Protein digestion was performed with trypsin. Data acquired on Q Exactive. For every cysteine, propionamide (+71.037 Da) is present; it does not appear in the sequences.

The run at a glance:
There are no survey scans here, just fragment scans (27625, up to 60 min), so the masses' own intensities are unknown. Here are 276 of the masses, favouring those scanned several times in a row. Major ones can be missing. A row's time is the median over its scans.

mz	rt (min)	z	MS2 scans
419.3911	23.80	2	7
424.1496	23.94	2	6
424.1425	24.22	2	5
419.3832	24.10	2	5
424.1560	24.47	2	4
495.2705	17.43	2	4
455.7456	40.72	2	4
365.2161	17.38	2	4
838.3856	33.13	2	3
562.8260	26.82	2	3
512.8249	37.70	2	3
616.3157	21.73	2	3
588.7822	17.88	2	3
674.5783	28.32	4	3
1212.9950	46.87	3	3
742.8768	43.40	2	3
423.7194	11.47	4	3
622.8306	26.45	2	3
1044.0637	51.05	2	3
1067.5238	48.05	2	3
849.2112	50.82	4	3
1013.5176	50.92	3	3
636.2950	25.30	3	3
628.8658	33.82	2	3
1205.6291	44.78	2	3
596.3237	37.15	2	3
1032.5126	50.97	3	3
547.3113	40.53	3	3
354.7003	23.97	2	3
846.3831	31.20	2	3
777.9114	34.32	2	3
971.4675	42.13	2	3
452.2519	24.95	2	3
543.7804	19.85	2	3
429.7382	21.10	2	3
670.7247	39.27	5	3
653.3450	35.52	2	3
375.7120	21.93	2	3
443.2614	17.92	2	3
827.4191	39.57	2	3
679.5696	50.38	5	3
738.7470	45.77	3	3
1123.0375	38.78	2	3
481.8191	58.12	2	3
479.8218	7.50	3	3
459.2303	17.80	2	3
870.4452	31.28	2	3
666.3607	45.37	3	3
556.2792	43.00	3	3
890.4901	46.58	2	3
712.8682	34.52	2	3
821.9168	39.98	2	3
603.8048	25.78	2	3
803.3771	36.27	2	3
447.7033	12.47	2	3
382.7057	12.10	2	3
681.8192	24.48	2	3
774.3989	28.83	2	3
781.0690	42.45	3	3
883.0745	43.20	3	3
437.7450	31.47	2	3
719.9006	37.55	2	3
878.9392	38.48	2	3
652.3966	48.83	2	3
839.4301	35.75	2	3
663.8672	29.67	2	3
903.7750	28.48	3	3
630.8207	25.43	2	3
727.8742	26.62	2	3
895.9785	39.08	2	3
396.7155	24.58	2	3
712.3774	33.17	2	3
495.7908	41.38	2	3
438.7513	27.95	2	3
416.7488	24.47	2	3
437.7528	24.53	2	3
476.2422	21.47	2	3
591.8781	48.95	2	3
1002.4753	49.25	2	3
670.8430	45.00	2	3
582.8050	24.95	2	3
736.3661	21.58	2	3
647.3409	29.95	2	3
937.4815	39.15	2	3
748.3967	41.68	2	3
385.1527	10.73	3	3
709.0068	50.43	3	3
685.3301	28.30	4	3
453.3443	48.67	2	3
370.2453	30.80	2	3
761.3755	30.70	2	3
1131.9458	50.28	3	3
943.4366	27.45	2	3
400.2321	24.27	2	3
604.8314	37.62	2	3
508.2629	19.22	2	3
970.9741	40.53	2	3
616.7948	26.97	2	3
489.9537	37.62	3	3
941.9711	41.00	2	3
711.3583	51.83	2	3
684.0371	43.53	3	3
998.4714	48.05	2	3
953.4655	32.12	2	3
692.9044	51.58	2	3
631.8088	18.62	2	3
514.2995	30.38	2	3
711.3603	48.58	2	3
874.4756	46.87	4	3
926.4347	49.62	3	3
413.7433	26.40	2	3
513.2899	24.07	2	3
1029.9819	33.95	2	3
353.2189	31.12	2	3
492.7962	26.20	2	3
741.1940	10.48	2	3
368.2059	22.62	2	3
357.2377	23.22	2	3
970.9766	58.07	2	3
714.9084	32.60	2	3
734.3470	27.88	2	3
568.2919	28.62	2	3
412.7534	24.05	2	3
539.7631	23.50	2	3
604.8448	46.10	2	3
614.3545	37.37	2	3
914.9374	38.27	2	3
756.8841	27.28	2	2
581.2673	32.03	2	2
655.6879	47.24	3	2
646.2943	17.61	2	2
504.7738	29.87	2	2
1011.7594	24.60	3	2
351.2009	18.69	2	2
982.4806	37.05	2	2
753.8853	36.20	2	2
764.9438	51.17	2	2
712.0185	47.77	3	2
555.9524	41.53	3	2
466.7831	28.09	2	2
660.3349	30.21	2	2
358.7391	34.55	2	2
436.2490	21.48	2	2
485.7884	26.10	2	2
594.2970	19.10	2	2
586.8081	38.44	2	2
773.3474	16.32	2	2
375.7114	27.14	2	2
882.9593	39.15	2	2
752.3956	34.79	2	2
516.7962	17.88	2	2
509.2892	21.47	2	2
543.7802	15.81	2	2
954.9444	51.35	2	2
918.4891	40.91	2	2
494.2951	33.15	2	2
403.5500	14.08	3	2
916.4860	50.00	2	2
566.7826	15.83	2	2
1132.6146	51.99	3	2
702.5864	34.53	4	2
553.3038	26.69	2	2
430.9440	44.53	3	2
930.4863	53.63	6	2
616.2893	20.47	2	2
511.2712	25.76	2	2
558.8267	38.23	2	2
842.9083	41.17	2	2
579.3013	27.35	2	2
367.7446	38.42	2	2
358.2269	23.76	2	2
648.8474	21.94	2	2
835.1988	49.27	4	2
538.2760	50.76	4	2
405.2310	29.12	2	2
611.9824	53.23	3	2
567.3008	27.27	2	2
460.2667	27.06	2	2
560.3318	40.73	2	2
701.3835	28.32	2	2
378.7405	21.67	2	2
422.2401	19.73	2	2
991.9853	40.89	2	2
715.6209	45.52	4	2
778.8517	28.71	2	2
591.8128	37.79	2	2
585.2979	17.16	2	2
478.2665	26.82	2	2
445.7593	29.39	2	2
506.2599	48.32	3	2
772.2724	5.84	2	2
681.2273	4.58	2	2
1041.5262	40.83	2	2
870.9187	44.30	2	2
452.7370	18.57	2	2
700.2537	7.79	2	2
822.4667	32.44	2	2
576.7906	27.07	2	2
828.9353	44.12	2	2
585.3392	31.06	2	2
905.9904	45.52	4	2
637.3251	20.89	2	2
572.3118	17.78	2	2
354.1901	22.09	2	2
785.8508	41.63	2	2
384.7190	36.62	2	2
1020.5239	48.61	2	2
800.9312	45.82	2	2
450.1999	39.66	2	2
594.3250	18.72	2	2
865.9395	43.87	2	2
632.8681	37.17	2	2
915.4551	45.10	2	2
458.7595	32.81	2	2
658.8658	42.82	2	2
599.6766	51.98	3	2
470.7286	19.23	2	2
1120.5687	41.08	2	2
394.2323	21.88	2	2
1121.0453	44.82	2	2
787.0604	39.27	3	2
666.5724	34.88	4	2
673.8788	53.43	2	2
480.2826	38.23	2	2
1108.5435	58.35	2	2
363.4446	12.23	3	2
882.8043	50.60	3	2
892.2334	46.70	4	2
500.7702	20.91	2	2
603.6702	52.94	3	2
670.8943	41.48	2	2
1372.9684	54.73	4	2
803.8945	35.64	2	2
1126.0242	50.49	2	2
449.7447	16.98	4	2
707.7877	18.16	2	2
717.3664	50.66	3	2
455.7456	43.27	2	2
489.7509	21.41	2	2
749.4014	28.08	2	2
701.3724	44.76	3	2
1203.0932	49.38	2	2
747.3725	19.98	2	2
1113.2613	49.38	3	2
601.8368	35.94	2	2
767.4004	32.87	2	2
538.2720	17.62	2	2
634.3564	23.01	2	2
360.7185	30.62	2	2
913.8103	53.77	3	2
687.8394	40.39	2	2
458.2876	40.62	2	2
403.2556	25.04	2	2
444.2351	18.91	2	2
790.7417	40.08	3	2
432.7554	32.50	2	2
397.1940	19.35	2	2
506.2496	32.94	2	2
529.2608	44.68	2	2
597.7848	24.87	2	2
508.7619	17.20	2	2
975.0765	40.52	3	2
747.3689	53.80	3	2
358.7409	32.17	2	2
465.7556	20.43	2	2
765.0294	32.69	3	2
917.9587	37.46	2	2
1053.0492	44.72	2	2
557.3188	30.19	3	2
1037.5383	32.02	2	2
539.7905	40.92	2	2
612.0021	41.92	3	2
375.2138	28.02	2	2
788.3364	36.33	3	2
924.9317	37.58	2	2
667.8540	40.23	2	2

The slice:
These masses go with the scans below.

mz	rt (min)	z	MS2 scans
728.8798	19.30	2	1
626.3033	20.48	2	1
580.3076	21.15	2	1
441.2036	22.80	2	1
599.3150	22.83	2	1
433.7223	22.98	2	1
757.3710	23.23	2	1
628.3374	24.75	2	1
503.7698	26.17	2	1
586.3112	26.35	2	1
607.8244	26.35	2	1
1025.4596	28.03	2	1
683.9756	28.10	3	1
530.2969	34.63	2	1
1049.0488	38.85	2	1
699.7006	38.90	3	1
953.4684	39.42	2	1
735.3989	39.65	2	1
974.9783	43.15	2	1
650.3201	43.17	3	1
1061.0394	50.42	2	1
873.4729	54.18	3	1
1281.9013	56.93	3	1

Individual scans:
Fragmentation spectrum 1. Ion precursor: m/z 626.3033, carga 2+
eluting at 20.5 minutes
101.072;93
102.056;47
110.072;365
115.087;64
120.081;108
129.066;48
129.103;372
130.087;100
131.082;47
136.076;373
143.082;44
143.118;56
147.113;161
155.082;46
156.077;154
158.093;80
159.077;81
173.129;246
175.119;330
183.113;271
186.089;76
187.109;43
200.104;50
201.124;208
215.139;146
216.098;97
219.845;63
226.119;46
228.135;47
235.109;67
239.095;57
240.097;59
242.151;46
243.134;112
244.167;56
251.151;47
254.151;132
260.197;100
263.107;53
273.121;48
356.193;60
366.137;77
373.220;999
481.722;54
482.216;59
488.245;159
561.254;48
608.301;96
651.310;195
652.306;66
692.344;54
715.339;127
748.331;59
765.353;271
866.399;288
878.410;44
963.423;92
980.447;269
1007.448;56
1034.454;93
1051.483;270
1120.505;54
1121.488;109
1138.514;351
Top candidate: ISANTNYDPTR - high, 99%
Ions assigned: int SA-CO (131.082) | imm(Y) (136.076) | y(1)-NH3 (158.093) | int SA (159.077) | a(2) (173.129) | y(1) (175.119) | b(2)-H2O (183.113) | int AN (186.089) | b(2) (201.124) | int NT (216.098) | a(3) (244.167) | b(3)-H2O (254.151) | int SAN (273.121) | y(3)-NH3 (356.193) | y(3) (373.220) | y(8)-H2O++ (481.722) | y(8)-NH3++ (482.216) | y(4) (488.245) | y(5) (651.310) | y(6)-NH3 (748.331) | y(6) (765.353) | y(7) (866.399) | y(8)-NH3 (963.423) | y(8) (980.447) | y(9)-NH3 (1034.454) | y(9) (1051.483) | y(10)-H2O (1120.505) | y(10)-NH3 (1121.488) | y(10) (1138.514)

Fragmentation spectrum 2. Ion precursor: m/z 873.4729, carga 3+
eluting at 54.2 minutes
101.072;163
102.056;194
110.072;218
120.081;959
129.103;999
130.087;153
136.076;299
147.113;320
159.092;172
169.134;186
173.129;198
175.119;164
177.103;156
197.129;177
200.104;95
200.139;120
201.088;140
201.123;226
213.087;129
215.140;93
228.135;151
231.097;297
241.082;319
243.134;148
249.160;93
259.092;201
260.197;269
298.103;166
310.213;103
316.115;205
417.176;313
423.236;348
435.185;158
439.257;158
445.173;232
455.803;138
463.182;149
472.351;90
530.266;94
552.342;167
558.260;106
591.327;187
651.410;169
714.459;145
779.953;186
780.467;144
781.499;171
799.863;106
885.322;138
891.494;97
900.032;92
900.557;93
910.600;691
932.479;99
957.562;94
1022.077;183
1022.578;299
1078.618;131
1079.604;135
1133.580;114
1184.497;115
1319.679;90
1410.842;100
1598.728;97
Top candidate: EEGFIEDFKIEGDAKPVLELVLK - high, 99%
Ions assigned: a(1) (102.056) | imm(F) (120.081) | y(1)-H2O (129.103) | y(1)-NH3 (130.087) | y(1) (147.113) | a(2) (231.097) | b(2)-H2O (241.082) | b(2) (259.092) | y(2) (260.197) | b(3)-H2O (298.103) | int PVL (310.213) | b(3) (316.115) | a(4) (435.185) | int PVLE (439.257) | b(4)-H2O (445.173) | y(8)++ (455.803) | b(4) (463.182) | y(4) (472.351) | int PVLEL (552.342) | b(5)-H2O (558.260) | int PVLELV (651.410) | y(16)++ (900.032) | y(8) (910.600) | y(17)++ (957.562) | y(18)++ (1022.077) | y(18)++ iso1 (1022.578) | y(19)++ (1078.618)

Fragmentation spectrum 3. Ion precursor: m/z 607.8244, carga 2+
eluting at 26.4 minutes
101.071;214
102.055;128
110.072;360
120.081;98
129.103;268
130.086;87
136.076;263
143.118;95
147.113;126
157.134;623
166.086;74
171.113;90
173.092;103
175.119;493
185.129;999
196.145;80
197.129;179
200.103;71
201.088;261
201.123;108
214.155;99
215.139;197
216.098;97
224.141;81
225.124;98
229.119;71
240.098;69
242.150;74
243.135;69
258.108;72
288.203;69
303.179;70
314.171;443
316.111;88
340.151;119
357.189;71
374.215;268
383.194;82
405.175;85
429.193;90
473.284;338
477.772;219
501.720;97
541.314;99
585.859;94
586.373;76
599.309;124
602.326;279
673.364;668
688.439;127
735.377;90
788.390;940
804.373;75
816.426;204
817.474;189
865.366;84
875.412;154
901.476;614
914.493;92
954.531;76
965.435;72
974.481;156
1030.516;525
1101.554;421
Top candidate: IAELDAEVAQR - high, 99%
Ions assigned: imm(Q) (101.071) | imm(E) (102.055) | int VA-CO (143.118) | a(2) (157.134) | int VA (171.113) | int AE-CO (173.092) | y(1) (175.119) | b(2) (185.129) | int AQ (200.103) | int AE (201.088) | int LD-CO (201.123) | int EL-CO (215.139) | int EL-H2O (225.124) | int LD (229.119) | int EL (243.135) | y(2) (303.179) | b(3) (314.171) | int DAE (316.111) | y(3)-NH3 (357.189) | y(3) (374.215) | y(4) (473.284) | parent-NH3++ (599.309) | y(5) (602.326) | y(6) (673.364) | y(7) (788.390) | y(8) (901.476) | y(9) (1030.516) | y(10) (1101.554)

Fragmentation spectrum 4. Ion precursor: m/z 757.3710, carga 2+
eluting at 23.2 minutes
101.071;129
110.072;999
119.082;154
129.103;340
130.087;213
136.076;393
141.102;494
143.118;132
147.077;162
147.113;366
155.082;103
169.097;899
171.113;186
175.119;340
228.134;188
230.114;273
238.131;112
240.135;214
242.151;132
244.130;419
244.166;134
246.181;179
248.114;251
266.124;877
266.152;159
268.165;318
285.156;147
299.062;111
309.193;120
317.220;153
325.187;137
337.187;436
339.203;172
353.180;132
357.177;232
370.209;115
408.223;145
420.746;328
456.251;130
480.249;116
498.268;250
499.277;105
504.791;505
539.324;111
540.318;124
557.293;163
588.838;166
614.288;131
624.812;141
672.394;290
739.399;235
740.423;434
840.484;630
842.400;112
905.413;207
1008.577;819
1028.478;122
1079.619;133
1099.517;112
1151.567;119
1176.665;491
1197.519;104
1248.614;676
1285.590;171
Top candidate: AGHPGEDAGLYEAVK - fairly high, 90%
Ions assigned: a(2) (101.071) | imm(H) (110.072) | y(1)-H2O (129.103) | y(1)-NH3 (130.087) | imm(Y) (136.076) | y(1) (147.113) | a(3) (238.131) | int AGL (242.151) | y(2) (246.181) | b(3)-H2O (248.114) | b(3) (266.124) | y(3) (317.220) | int DAGL (357.177) | y(12)++ (624.812) | b(10) (905.413) | y(11) (1151.567) | b(12) (1197.519) | y(12) (1248.614)

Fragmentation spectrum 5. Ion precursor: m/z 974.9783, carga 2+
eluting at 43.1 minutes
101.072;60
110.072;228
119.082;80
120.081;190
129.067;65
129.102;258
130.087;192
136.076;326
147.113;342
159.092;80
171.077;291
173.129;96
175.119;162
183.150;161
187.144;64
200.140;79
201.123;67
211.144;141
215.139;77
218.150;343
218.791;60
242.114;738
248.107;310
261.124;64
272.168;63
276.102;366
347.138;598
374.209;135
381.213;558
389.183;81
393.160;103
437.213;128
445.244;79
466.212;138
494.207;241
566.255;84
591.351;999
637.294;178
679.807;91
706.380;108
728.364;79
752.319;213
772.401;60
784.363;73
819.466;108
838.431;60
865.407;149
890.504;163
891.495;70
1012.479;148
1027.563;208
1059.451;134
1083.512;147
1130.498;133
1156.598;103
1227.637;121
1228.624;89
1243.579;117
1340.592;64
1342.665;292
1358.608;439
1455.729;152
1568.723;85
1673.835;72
Top candidate: TCAFIDAEHALDPIYAK - high, 99%
Ions assigned: imm(H) (110.072) | imm(F) (120.081) | y(1)-H2O (129.102) | y(1)-NH3 (130.087) | imm(Y) (136.076) | y(1) (147.113) | int PI-CO (183.150) | y(2)-H2O (200.140) | y(2)-NH3 (201.123) | int PI (211.144) | y(2) (218.150) | a(2) (248.107) | b(2) (276.102) | b(3) (347.138) | int PIY (374.209) | y(3) (381.213) | int CAF (393.160) | int HALD (437.213) | int PIYA (445.244) | a(4) (466.212) | b(4) (494.207) | y(5) (591.351) | b(12)++ (679.807) | y(6) (706.380) | y(7) (819.466) | y(8) (890.504) | y(9) (1027.563) | b(9) (1059.451) | b(10) (1130.498) | y(10) (1156.598) | y(11) (1227.637) | b(11) (1243.579) | b(12)-H2O (1340.592) | y(12) (1342.665) | b(12) (1358.608)

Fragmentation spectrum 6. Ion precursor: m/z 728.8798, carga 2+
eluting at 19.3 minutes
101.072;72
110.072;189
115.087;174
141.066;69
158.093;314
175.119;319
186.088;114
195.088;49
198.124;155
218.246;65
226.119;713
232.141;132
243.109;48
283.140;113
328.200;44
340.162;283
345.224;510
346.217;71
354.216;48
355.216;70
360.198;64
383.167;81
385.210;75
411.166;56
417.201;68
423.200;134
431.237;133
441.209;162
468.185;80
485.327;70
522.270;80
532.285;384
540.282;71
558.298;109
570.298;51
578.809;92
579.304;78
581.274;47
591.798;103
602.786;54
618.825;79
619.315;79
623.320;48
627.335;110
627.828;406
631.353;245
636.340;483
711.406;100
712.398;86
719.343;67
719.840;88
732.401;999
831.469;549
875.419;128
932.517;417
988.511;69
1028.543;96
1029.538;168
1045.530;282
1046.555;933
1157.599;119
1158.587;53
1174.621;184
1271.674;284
Top candidate: NAPQNTVTVTAQGR - high, 99%
Ions assigned: imm(Q) (101.072) | a(2) (158.093) | y(1) (175.119) | b(2) (186.088) | int PQ-CO (198.124) | int PQ (226.119) | y(2) (232.141) | int QN (243.109) | b(3) (283.140) | int PQN (340.162) | y(3) (360.198) | y(4) (431.237) | int PQNT (441.209) | y(5) (532.285) | int PQNTV (540.282) | y(11)-H2O++ (578.809) | y(11)-NH3++ (579.304) | y(12)-H2O++ (627.335) | y(12)-NH3++ (627.828) | y(6) (631.353) | y(12)++ (636.340) | y(7) (732.401) | y(8) (831.469) | y(9) (932.517) | y(10)-H2O (1028.543) | y(10)-NH3 (1029.538) | y(10) (1046.555) | y(11)-NH3 (1157.599) | y(11) (1174.621) | y(12) (1271.674)

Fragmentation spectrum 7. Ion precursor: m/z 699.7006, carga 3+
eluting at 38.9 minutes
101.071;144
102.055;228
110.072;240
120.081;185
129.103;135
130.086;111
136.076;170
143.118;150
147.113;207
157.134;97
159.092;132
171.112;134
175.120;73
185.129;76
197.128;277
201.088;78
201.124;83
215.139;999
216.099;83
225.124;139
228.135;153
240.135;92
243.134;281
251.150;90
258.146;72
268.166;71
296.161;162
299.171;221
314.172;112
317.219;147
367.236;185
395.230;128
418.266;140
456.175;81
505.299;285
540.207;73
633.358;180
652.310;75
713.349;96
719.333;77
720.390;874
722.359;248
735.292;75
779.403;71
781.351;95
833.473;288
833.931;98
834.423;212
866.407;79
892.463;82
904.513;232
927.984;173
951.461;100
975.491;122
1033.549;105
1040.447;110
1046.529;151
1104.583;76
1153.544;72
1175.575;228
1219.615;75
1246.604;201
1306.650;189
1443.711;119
Top candidate: ELAVQIHSDAEALSQSTGLK - high, 99%
Ions assigned: imm(Q) (101.071) | a(1) (102.055) | imm(H) (110.072) | y(1)-H2O (129.103) | y(1)-NH3 (130.086) | int AV-CO (143.118) | y(1) (147.113) | int LA-CO (157.134) | int AV (171.112) | int LA (185.129) | int AE (201.088) | y(4)-NH3++ (201.124) | a(2) (215.139) | int SQ (216.099) | b(2)-H2O (225.124) | int VQ (228.135) | b(2) (243.134) | int IH (251.150) | b(3)-H2O (296.161) | int AVQ (299.171) | b(3) (314.172) | y(3) (317.219) | b(4)-H2O (395.230) | y(4) (418.266) | y(5) (505.299) | y(6) (633.358) | y(14)-H2O++ (713.349) | y(7) (720.390) | y(14)++ (722.359) | y(8) (833.473) | y(16)-H2O++ (833.931) | y(16)-NH3++ (834.423) | y(17)++ (892.463) | y(9) (904.513) | y(18)++ (927.984) | b(9)-H2O (975.491) | y(10) (1033.549) | b(10)-H2O (1046.529) | y(11) (1104.583) | b(11)-H2O (1175.575) | y(12) (1219.615) | b(12)-H2O (1246.604) | y(13) (1306.650) | y(14) (1443.711)

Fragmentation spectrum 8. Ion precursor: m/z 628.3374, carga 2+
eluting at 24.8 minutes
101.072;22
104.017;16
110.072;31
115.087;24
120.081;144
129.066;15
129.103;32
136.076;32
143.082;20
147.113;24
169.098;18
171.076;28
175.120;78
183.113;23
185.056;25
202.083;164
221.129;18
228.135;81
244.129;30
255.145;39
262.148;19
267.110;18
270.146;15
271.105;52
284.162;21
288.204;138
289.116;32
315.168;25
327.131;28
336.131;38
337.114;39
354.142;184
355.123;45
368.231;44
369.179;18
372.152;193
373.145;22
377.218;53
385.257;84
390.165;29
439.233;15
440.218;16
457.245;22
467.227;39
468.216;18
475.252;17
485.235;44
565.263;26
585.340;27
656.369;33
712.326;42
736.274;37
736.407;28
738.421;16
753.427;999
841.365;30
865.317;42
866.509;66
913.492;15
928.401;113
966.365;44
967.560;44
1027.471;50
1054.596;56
Top candidate: SNSTIPAAEPLR - high, 99%
Ions assigned: int AA-CO (115.087) | int AA (143.082) | int PA (169.098) | y(1) (175.120) | b(2)-NH3 (185.056) | b(2) (202.083) | b(3)-H2O (271.105) | y(2) (288.204) | b(3) (289.116) | y(3)-NH3 (368.231) | int PAAE (369.179) | b(4)-H2O (372.152) | y(7)++ (377.218) | y(3) (385.257) | b(4) (390.165) | b(5)-H2O (485.235) | y(5) (585.340) | y(6) (656.369) | y(7)-NH3 (736.407) | y(7) (753.427) | y(8) (866.509) | y(9) (967.560) | y(10) (1054.596)

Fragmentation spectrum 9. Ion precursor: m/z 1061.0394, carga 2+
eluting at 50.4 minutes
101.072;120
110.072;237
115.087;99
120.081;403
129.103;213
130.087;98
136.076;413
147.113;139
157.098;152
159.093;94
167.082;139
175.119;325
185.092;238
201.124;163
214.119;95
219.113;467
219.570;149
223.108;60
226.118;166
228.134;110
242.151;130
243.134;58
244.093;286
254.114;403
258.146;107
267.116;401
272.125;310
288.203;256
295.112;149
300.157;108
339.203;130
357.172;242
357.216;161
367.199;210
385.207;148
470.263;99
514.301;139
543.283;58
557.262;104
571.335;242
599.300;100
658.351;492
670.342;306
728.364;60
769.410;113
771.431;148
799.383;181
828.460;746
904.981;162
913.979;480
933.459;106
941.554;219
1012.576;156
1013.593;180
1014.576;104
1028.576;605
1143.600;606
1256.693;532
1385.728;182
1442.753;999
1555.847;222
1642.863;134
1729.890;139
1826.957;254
Top candidate: FM(ox)PSSLGELDSLGLSGPEIR - fairly high, 85%; alternatively YMPSSLGELDSLGLSGPEIR - very low, 5%
Ions assigned for the leading candidate: imm(F) (120.081) | int PS-CO (157.098) | int PS-H2O (167.082) | y(1) (175.119) | int PS (185.092) | int SL (201.124) | int EL (243.134) | int PSS-H2O (254.114) | int SLG (258.146) | a(2) (267.116) | int PSS (272.125) | y(2) (288.203) | b(2) (295.112) | int LGE (300.157) | int PSSL (385.207) | y(4) (514.301) | y(6) (658.351) | y(15)-H2O++ (769.410) | y(7) (771.431) | y(8) (828.460) | y(18)-H2O++ (904.981) | y(18)++ (913.979) | y(9) (941.554) | y(10) (1028.576) | y(11) (1143.600) | y(12) (1256.693) | y(13) (1385.728) | y(14) (1442.753) | y(15) (1555.847) | y(16) (1642.863) | y(17) (1729.890) | y(18) (1826.957)

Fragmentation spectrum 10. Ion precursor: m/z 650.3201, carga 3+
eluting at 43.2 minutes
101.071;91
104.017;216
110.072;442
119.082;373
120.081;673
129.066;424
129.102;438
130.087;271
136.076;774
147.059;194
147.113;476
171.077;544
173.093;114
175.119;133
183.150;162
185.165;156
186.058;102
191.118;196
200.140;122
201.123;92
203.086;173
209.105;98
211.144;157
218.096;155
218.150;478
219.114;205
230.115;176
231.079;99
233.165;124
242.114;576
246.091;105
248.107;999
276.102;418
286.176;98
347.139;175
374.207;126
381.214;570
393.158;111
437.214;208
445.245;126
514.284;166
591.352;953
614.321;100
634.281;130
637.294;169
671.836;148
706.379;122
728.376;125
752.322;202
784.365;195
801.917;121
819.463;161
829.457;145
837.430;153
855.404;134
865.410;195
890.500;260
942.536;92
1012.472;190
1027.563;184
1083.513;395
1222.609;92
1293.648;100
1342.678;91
Same neutral mass as scan 5, in a different charge state and at about the same time. Shared peaks include scan 5's y(2), y(3), y(5), y(6), y(7), y(8), y(9) and y(12).
Top candidate: TCAFIDAEHALDPIYAK - high, 99%
Ions assigned: imm(H) (110.072) | imm(F) (120.081) | y(1)-H2O (129.102) | y(1)-NH3 (130.087) | imm(Y) (136.076) | y(1) (147.113) | int PI-CO (183.150) | int AF-CO (191.118) | y(2)-H2O (200.140) | y(2)-NH3 (201.123) | int HA (209.105) | int PI (211.144) | int CA-CO (218.096) | y(2) (218.150) | int AF (219.114) | int CA (246.091) | a(2) (248.107) | b(2) (276.102) | b(3) (347.139) | int PIY (374.207) | y(3) (381.214) | int CAF (393.158) | int HALD (437.214) | int PIYA (445.245) | y(9)++ (514.284) | y(5) (591.352) | y(11)++ (614.321) | y(12)++ (671.836) | y(6) (706.379) | y(13)++ (728.376) | y(14)++ (801.917) | y(7) (819.463) | y(15)++ (837.430) | y(8) (890.500) | y(9) (1027.563) | y(12) (1342.678)

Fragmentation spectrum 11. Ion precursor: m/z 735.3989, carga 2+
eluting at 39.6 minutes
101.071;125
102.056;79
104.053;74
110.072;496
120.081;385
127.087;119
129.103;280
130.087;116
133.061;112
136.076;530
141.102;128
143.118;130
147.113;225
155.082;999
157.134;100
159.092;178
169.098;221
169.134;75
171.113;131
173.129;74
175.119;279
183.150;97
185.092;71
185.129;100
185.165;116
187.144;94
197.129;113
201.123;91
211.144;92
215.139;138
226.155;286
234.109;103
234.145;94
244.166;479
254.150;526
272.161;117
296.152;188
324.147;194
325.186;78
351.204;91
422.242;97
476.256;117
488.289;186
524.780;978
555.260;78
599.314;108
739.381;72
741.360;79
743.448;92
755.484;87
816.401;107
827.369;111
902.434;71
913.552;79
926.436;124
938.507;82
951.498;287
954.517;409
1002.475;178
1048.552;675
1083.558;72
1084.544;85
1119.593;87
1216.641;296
Top candidate: PGVPAPPSLVNMYK - high, 99%
Ions assigned: imm(M) (104.053) | a(2) (127.087) | y(1)-H2O (129.103) | y(1)-NH3 (130.087) | imm(Y) (136.076) | int PA-CO (141.102) | y(1) (147.113) | b(2) (155.082) | int PA (169.098) | int VP-CO (169.134) | int SL-CO (173.129) | int PS (185.092) | int VP (197.129) | int SL (201.123) | a(3) (226.155) | b(3) (254.150) | int GVPA (325.186) | b(4) (351.204) | b(5) (422.242) | y(8)++ (476.256) | y(9)++ (524.780) | y(4) (555.260) | y(8) (951.498) | y(9) (1048.552) | y(10) (1119.593) | y(11) (1216.641)

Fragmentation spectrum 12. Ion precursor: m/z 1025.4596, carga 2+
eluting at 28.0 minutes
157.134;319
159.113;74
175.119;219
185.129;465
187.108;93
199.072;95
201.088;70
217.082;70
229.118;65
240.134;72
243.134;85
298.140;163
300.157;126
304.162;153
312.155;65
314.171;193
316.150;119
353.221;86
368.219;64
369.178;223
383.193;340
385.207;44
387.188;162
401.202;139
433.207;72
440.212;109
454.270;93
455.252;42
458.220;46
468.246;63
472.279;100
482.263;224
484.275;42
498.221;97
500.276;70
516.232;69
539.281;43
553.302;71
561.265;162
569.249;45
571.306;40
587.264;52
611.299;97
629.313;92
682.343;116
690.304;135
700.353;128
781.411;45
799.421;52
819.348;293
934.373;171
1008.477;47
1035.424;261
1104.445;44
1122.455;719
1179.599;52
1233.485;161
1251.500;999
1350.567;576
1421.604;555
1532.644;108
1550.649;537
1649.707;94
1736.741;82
Top candidate: ALESVEAVESTDEEQEER - high, 99%
Ions assigned: a(2) (157.134) | int SV-CO (159.113) | y(1) (175.119) | b(2) (185.129) | int SV (187.108) | int ES-H2O (199.072) | int EA (201.088) | int ES (217.082) | int VE (229.118) | int LE (243.134) | int ESV-H2O (298.140) | int VEA (300.157) | y(2) (304.162) | b(3) (314.171) | int ESV (316.150) | b(4)-H2O (383.193) | int SVEA (387.188) | b(4) (401.202) | y(3) (433.207) | a(5) (472.279) | b(5)-H2O (482.263) | b(5) (500.276) | y(4) (561.265) | b(6)-H2O (611.299) | b(6) (629.313) | b(7)-H2O (682.343) | y(5) (690.304) | b(7) (700.353) | b(8)-H2O (781.411) | b(8) (799.421) | y(6) (819.348) | y(7) (934.373) | y(8) (1035.424) | y(9)-H2O (1104.445) | y(9) (1122.455) | y(10)-H2O (1233.485) | y(10) (1251.500) | y(11) (1350.567) | y(12) (1421.604) | y(13)-H2O (1532.644) | y(13) (1550.649) | y(14) (1649.707) | y(15) (1736.741)

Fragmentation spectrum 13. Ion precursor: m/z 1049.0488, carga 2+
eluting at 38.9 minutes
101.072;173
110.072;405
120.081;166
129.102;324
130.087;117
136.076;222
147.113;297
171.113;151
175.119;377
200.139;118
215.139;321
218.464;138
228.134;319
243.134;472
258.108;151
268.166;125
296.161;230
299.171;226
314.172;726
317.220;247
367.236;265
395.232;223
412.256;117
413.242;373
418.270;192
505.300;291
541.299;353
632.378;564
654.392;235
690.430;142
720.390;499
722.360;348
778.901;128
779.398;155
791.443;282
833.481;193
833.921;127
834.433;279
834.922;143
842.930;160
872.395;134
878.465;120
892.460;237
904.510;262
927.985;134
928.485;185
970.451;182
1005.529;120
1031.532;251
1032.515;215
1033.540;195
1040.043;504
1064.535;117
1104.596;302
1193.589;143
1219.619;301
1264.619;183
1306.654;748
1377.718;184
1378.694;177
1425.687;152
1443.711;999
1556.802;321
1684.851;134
The same neutral mass as scan 7, at another charge and at about the same time. Recurring here: that scan's y(10), y(11), y(12), y(13), y(14), y(14)++, y(17)++ and y(18)++.
Top candidate: ELAVQIHSDAEALSQSTGLK - high, 99%
Ions assigned: imm(Q) (101.072) | imm(H) (110.072) | y(1)-H2O (129.102) | y(1)-NH3 (130.087) | y(1) (147.113) | int AV (171.113) | int VQ-CO (200.139) | a(2) (215.139) | int VQ (228.134) | b(2) (243.134) | b(3)-H2O (296.161) | int AVQ (299.171) | b(3) (314.172) | y(3) (317.220) | b(4)-H2O (395.232) | int LAVQ (412.256) | b(4) (413.242) | y(4) (418.270) | y(5) (505.300) | b(5) (541.299) | b(6) (654.392) | y(7) (720.390) | y(14)++ (722.360) | y(15)++ (778.901) | y(15)++ iso1 (779.398) | b(7) (791.443) | y(8) (833.481) | y(16)-H2O++ (833.921) | y(16)++ (842.930) | b(8) (878.465) | y(17)++ (892.460) | y(9) (904.510) | y(18)++ (927.985) | y(18)++ iso1 (928.485) | y(10) (1033.540) | parent-H2O++ (1040.043) | b(10) (1064.535) | y(11) (1104.596) | b(11) (1193.589) | y(12) (1219.619) | b(12) (1264.619) | y(13) (1306.654) | b(13) (1377.718) | y(14)-H2O (1425.687) | y(14) (1443.711) | y(15) (1556.802) | y(16) (1684.851)

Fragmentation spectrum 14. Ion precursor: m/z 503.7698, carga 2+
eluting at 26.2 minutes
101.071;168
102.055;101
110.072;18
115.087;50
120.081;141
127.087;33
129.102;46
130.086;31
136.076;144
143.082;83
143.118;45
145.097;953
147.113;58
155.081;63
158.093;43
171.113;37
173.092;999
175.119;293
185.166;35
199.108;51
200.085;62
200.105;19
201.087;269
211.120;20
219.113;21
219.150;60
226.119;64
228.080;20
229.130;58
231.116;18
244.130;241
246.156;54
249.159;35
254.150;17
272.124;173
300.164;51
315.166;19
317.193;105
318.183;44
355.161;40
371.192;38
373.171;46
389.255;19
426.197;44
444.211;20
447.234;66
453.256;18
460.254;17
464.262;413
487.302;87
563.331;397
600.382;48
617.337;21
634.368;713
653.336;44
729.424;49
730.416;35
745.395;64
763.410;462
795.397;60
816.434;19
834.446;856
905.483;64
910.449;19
Top candidate: TAAEAVFAAR - high, 99%
Ions assigned: imm(E) (102.055) | int AA-CO (115.087) | imm(F) (120.081) | int AA (143.082) | int AV-CO (143.118) | a(2) (145.097) | b(2)-H2O (155.081) | y(1)-NH3 (158.093) | int AV (171.113) | b(2) (173.092) | y(1) (175.119) | int AE (201.087) | int FA (219.113) | b(3)-H2O (226.119) | y(2)-NH3 (229.130) | b(3) (244.130) | y(2) (246.156) | int AAE (272.124) | y(3)-NH3 (300.164) | y(3) (317.193) | int AVF (318.183) | b(4)-H2O (355.161) | int AEAV (371.192) | b(4) (373.171) | b(5)-H2O (426.197) | b(5) (444.211) | y(4)-NH3 (447.234) | y(4) (464.262) | y(5) (563.331) | y(6)-NH3 (617.337) | y(6) (634.368) | y(7)-H2O (745.395) | y(7) (763.410) | y(8)-H2O (816.434) | y(8) (834.446) | y(9) (905.483)

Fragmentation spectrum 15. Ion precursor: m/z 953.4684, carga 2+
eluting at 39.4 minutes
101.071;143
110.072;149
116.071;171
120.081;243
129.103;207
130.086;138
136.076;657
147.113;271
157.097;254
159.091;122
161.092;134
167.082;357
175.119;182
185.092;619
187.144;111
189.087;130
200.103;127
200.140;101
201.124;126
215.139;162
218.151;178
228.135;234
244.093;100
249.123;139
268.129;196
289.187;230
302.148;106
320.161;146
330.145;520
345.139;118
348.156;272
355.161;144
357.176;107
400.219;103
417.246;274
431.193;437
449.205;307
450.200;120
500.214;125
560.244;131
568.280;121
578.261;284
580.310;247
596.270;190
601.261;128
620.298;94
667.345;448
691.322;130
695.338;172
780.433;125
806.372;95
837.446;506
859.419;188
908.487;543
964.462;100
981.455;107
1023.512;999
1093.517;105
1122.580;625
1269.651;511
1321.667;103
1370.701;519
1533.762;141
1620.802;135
Top candidate: STPSYTFVDAGLSYQAAK - high, 99%
Ions assigned: imm(Q) (101.071) | imm(F) (120.081) | y(1)-H2O (129.103) | y(1)-NH3 (130.086) | imm(Y) (136.076) | y(1) (147.113) | int PS-CO (157.097) | a(2) (161.092) | int PS-H2O (167.082) | int PS (185.092) | b(2) (189.087) | int QA (200.103) | y(2)-H2O (200.140) | y(2)-NH3 (201.124) | y(2) (218.151) | int DAG (244.093) | int TF (249.123) | b(3)-H2O (268.129) | y(3) (289.187) | int PSY-H2O (330.145) | int PSY (348.156) | b(4)-H2O (355.161) | int DAGL (357.176) | y(4)-NH3 (400.219) | y(4) (417.246) | int TPSY (449.205) | int SYQA (450.200) | y(5) (580.310) | int PSYTF (596.270) | y(6) (667.345) | int PSYTFV (695.338) | y(7) (780.433) | y(8) (837.446) | y(16)++ (859.419) | y(9) (908.487) | y(10) (1023.512) | y(11) (1122.580) | y(12) (1269.651) | y(13) (1370.701) | y(14) (1533.762) | y(15) (1620.802)

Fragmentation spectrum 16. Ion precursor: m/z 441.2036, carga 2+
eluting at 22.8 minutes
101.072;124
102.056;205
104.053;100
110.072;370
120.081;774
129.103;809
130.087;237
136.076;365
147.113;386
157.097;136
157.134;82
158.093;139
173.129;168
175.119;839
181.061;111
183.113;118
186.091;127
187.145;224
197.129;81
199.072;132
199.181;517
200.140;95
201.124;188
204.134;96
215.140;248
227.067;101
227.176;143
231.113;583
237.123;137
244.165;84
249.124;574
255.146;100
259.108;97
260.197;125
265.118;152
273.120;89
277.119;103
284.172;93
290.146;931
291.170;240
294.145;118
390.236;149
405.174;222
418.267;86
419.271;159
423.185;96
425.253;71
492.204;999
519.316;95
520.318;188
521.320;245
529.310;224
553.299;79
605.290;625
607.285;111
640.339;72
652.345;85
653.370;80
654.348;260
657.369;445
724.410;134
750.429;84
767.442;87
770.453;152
Top candidate: EFLSDDR - high, 99%
Ions assigned: a(1) (102.056) | imm(F) (120.081) | y(1)-NH3 (158.093) | y(1) (175.119) | a(2) (249.124) | b(2)-H2O (259.108) | y(2)-NH3 (273.120) | b(2) (277.119) | y(2) (290.146) | y(5)-H2O++ (294.145) | y(3) (405.174) | y(4) (492.204) | y(5) (605.290)

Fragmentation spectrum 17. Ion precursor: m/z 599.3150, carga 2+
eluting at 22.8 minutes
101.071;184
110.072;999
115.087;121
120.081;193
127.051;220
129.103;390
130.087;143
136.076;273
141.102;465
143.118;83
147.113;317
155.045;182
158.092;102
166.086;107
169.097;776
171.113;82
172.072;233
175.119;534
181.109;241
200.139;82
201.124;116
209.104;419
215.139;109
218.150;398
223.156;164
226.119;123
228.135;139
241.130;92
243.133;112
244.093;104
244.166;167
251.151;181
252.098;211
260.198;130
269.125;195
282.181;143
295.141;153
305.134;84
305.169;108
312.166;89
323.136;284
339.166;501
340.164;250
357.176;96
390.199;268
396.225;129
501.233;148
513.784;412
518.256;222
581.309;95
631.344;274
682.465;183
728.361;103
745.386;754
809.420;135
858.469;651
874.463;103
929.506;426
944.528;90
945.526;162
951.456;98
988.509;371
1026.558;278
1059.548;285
Top candidate: GNPAINLQGDAK - high, 99%
Ions assigned: imm(Q) (101.071) | y(1)-H2O (129.103) | y(1)-NH3 (130.087) | y(1) (147.113) | b(2)-NH3 (155.045) | b(2) (172.072) | y(2)-H2O (200.139) | y(2)-NH3 (201.124) | y(2) (218.150) | a(3) (241.130) | int GDA (244.093) | b(3)-NH3 (252.098) | b(3) (269.125) | int PAI (282.181) | a(4) (312.166) | b(4)-NH3 (323.136) | b(4) (340.164) | y(4) (390.199) | int NPAI (396.225) | y(5)-NH3 (501.233) | y(10)++ (513.784) | y(5) (518.256) | y(6) (631.344) | y(7)-NH3 (728.361) | y(7) (745.386) | y(8) (858.469) | y(9) (929.506) | y(10) (1026.558)

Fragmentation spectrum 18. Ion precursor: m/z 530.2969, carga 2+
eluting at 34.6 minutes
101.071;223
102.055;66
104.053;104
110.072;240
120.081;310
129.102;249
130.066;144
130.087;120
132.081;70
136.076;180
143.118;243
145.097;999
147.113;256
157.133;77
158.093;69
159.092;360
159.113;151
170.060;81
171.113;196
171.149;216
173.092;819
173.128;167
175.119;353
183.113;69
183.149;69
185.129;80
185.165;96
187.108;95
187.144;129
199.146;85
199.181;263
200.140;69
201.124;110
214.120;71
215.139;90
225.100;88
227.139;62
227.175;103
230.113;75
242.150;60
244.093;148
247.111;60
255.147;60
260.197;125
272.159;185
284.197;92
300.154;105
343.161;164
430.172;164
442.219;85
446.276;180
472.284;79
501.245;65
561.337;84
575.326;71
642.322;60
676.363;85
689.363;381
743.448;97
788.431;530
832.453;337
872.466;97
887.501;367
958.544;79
Top candidate: TAVVNEWLK - high, 99%
Ions assigned: imm(E) (102.055) | y(1)-H2O (129.102) | y(1)-NH3 (130.087) | int AV-CO (143.118) | a(2) (145.097) | y(1) (147.113) | imm(W) (159.092) | int AV (171.113) | int VV-CO (171.149) | b(2) (173.092) | int VV (199.146) | int VN (214.120) | int NE (244.093) | y(2) (260.197) | b(3) (272.159) | int VNE (343.161) | int NEW (430.172) | y(3) (446.276) | y(5) (689.363) | y(6) (788.431) | y(7) (887.501) | y(8) (958.544)

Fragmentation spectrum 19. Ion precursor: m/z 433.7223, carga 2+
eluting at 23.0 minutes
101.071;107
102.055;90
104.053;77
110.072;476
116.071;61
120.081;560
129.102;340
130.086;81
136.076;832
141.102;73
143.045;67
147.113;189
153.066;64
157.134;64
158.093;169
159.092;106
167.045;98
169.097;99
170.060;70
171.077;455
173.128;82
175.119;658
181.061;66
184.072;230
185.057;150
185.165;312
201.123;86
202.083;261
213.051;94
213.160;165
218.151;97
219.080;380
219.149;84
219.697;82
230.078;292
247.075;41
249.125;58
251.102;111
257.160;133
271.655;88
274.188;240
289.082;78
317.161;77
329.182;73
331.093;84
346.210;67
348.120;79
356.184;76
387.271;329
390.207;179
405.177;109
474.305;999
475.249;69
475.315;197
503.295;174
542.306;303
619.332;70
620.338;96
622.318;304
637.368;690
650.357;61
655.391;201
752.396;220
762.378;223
Top candidate: NDYSLVR - high, 99%
Ions assigned: imm(Y) (136.076) | y(1)-NH3 (158.093) | y(1) (175.119) | a(2) (202.083) | b(2)-NH3 (213.051) | b(2) (230.078) | y(2)-NH3 (257.160) | y(2) (274.188) | y(3) (387.271) | y(4) (474.305) | y(5)-NH3 (620.338) | y(5) (637.368) | y(6) (752.396)

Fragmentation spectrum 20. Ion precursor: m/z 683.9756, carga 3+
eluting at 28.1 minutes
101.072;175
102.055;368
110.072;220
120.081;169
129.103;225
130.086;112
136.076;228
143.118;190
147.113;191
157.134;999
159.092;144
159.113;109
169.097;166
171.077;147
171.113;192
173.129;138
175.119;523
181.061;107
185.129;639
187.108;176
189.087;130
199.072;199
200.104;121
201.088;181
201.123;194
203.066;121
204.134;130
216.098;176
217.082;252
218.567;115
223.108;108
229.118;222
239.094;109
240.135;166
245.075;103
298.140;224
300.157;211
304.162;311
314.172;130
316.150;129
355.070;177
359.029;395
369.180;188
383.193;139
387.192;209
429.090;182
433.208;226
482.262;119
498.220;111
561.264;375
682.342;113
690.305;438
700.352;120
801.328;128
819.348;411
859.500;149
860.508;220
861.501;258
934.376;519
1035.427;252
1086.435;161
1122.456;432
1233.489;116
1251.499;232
The same neutral mass as scan 12, at another charge and at about the same time. Recurring here: scan 12's y(3), y(4), y(5), y(6), y(7), y(8), y(9) and y(10).
Top candidate: ALESVEAVESTDEEQEER - fairly high, 95%
Ions assigned: imm(Q) (101.072) | imm(E) (102.055) | int AV-CO (143.118) | a(2) (157.134) | int SV-CO (159.113) | int SV-H2O (169.097) | int ST-H2O (171.077) | int AV (171.113) | y(1) (175.119) | b(2) (185.129) | int SV (187.108) | int ST (189.087) | int ES-H2O (199.072) | int EA (201.088) | int VE-CO (201.123) | int ES (217.082) | int VE (229.118) | int DE (245.075) | int ESV-H2O (298.140) | int VEA (300.157) | y(2) (304.162) | b(3) (314.172) | int ESV (316.150) | b(4)-H2O (383.193) | y(3) (433.208) | b(5)-H2O (482.262) | y(4) (561.264) | b(7)-H2O (682.342) | y(5) (690.305) | b(7) (700.352) | y(6) (819.348) | y(7) (934.376) | y(8) (1035.427) | y(9) (1122.456) | y(10)-H2O (1233.489) | y(10) (1251.499)

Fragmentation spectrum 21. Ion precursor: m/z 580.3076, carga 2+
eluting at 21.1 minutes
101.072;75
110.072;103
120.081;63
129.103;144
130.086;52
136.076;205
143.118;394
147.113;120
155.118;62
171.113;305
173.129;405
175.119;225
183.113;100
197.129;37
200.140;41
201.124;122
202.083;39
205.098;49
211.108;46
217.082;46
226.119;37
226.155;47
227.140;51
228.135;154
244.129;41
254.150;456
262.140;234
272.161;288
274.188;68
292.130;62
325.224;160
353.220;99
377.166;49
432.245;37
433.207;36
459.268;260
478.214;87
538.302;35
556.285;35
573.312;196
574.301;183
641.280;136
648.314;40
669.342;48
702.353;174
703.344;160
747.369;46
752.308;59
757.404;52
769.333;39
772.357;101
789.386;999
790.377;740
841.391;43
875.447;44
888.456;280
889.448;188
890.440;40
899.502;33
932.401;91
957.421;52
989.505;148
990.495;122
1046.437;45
Top candidate: GLTVSENGQVR - high, 99%
Ions assigned: imm(Q) (101.072) | a(2) (143.118) | b(2) (171.113) | int TV-CO (173.129) | y(1) (175.119) | int TV-H2O (183.113) | int QV-CO (200.140) | int TV (201.124) | int SE (217.082) | int QV (228.135) | b(3)-H2O (254.150) | b(3) (272.161) | y(2) (274.188) | b(4)-H2O (353.220) | y(4) (459.268) | y(5)-NH3 (556.285) | y(5) (573.312) | y(6) (702.353) | y(7)-NH3 (772.357) | y(7) (789.386) | y(8) (888.456) | y(9) (989.505)

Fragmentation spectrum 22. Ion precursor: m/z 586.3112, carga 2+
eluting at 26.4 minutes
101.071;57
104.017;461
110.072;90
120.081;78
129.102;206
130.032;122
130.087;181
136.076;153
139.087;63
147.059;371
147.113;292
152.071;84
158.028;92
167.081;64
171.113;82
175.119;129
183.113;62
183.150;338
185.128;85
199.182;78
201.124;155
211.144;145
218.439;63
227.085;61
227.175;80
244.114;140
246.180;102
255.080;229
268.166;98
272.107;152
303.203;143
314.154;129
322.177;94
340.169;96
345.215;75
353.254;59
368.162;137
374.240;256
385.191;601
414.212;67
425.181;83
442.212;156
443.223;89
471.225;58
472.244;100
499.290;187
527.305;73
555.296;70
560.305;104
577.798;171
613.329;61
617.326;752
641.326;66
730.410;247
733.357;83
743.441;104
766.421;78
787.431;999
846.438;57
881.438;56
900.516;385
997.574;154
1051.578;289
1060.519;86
Top candidate: CPLGIGGEAGVK - high, 99%
Ions assigned: y(1)-H2O (129.102) | y(1)-NH3 (130.087) | a(1) (147.059) | y(1) (147.113) | int LG (171.113) | int PL-CO (183.150) | int PL (211.144) | a(2) (244.114) | y(2) (246.180) | int PLG (268.166) | b(2) (272.107) | y(3) (303.203) | y(4) (374.240) | b(3) (385.191) | b(4) (442.212) | y(11)++ (499.290) | a(5) (527.305) | b(5) (555.296) | y(6) (560.305) | parent-NH3++ (577.798) | y(7) (617.326) | y(8) (730.410) | y(9) (787.431) | y(10) (900.516) | y(11) (997.574)

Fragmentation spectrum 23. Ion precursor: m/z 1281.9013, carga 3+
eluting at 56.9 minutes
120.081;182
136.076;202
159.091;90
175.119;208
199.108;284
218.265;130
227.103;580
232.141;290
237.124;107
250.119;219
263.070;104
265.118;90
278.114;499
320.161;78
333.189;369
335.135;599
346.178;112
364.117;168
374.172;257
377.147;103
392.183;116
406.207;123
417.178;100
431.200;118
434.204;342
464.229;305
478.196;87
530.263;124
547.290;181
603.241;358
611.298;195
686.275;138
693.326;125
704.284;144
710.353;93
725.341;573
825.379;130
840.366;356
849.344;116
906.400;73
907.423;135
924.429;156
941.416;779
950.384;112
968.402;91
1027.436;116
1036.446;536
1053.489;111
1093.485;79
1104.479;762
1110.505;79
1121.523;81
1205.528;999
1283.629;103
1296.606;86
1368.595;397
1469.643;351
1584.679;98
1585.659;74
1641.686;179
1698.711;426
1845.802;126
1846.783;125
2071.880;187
Top candidate: NYGVLYDVEGWTDM(ox)LPEFGGDTYTYTDNFMTGR - fairly high, 90%
Ions assigned: imm(F) (120.081) | imm(Y) (136.076) | imm(W) (159.091) | y(1) (175.119) | int PE-CO (199.108) | int PE (227.103) | y(2) (232.141) | int TY-CO (237.124) | a(2) (250.119) | int DM(ox) (263.070) | int TY (265.118) | b(2) (278.114) | int YGV (320.161) | y(3) (333.189) | b(3) (335.135) | int TDM(ox) (364.117) | int PEF (374.172) | int DNF (377.147) | int LYD (392.183) | a(4) (406.207) | b(4)-NH3 (417.178) | b(4) (434.204) | y(4) (464.229) | int TDNF (478.196) | b(5)-NH3 (530.263) | b(5) (547.290) | int PEFGGD (603.241) | y(5) (611.298) | b(6)-NH3 (693.326) | b(6) (710.353) | y(6) (725.341) | b(7) (825.379) | y(7) (840.366) | b(8)-NH3 (907.423) | y(8) (941.416) | y(18)-H2O++ (1027.436) | y(18)++ (1036.446) | b(9) (1053.489) | b(10)-NH3 (1093.485) | y(9) (1104.479) | b(10) (1110.505) | y(10) (1205.528) | y(11) (1368.595) | y(12) (1469.643) | y(13) (1584.679) | y(14) (1641.686) | y(15) (1698.711) | y(18) (2071.880)

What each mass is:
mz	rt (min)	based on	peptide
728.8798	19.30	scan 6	NAPQNTVTVTAQGR
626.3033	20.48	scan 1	ISANTNYDPTR
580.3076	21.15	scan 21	GLTVSENGQVR
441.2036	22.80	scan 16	EFLSDDR
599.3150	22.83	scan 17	GNPAINLQGDAK
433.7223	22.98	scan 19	NDYSLVR
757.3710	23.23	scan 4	AGHPGEDAGLYEAVK
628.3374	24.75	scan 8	SNSTIPAAEPLR
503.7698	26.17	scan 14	TAAEAVFAAR
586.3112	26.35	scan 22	CPLGIGGEAGVK
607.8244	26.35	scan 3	IAELDAEVAQR
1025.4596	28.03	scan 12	ALESVEAVESTDEEQEER
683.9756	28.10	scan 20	ALESVEAVESTDEEQEER
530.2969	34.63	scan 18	TAVVNEWLK
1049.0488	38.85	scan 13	ELAVQIHSDAEALSQSTGLK
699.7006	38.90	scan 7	ELAVQIHSDAEALSQSTGLK
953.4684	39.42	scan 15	STPSYTFVDAGLSYQAAK
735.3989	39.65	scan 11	PGVPAPPSLVNMYK
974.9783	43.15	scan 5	TCAFIDAEHALDPIYAK
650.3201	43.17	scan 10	TCAFIDAEHALDPIYAK
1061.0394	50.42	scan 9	FM(ox)PSSLGELDSLGLSGPEIR
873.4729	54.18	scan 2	EEGFIEDFKIEGDAKPVLELVLK
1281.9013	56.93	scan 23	NYGVLYDVEGWTDM(ox)LPEFGGDTYTYTDNFMTGR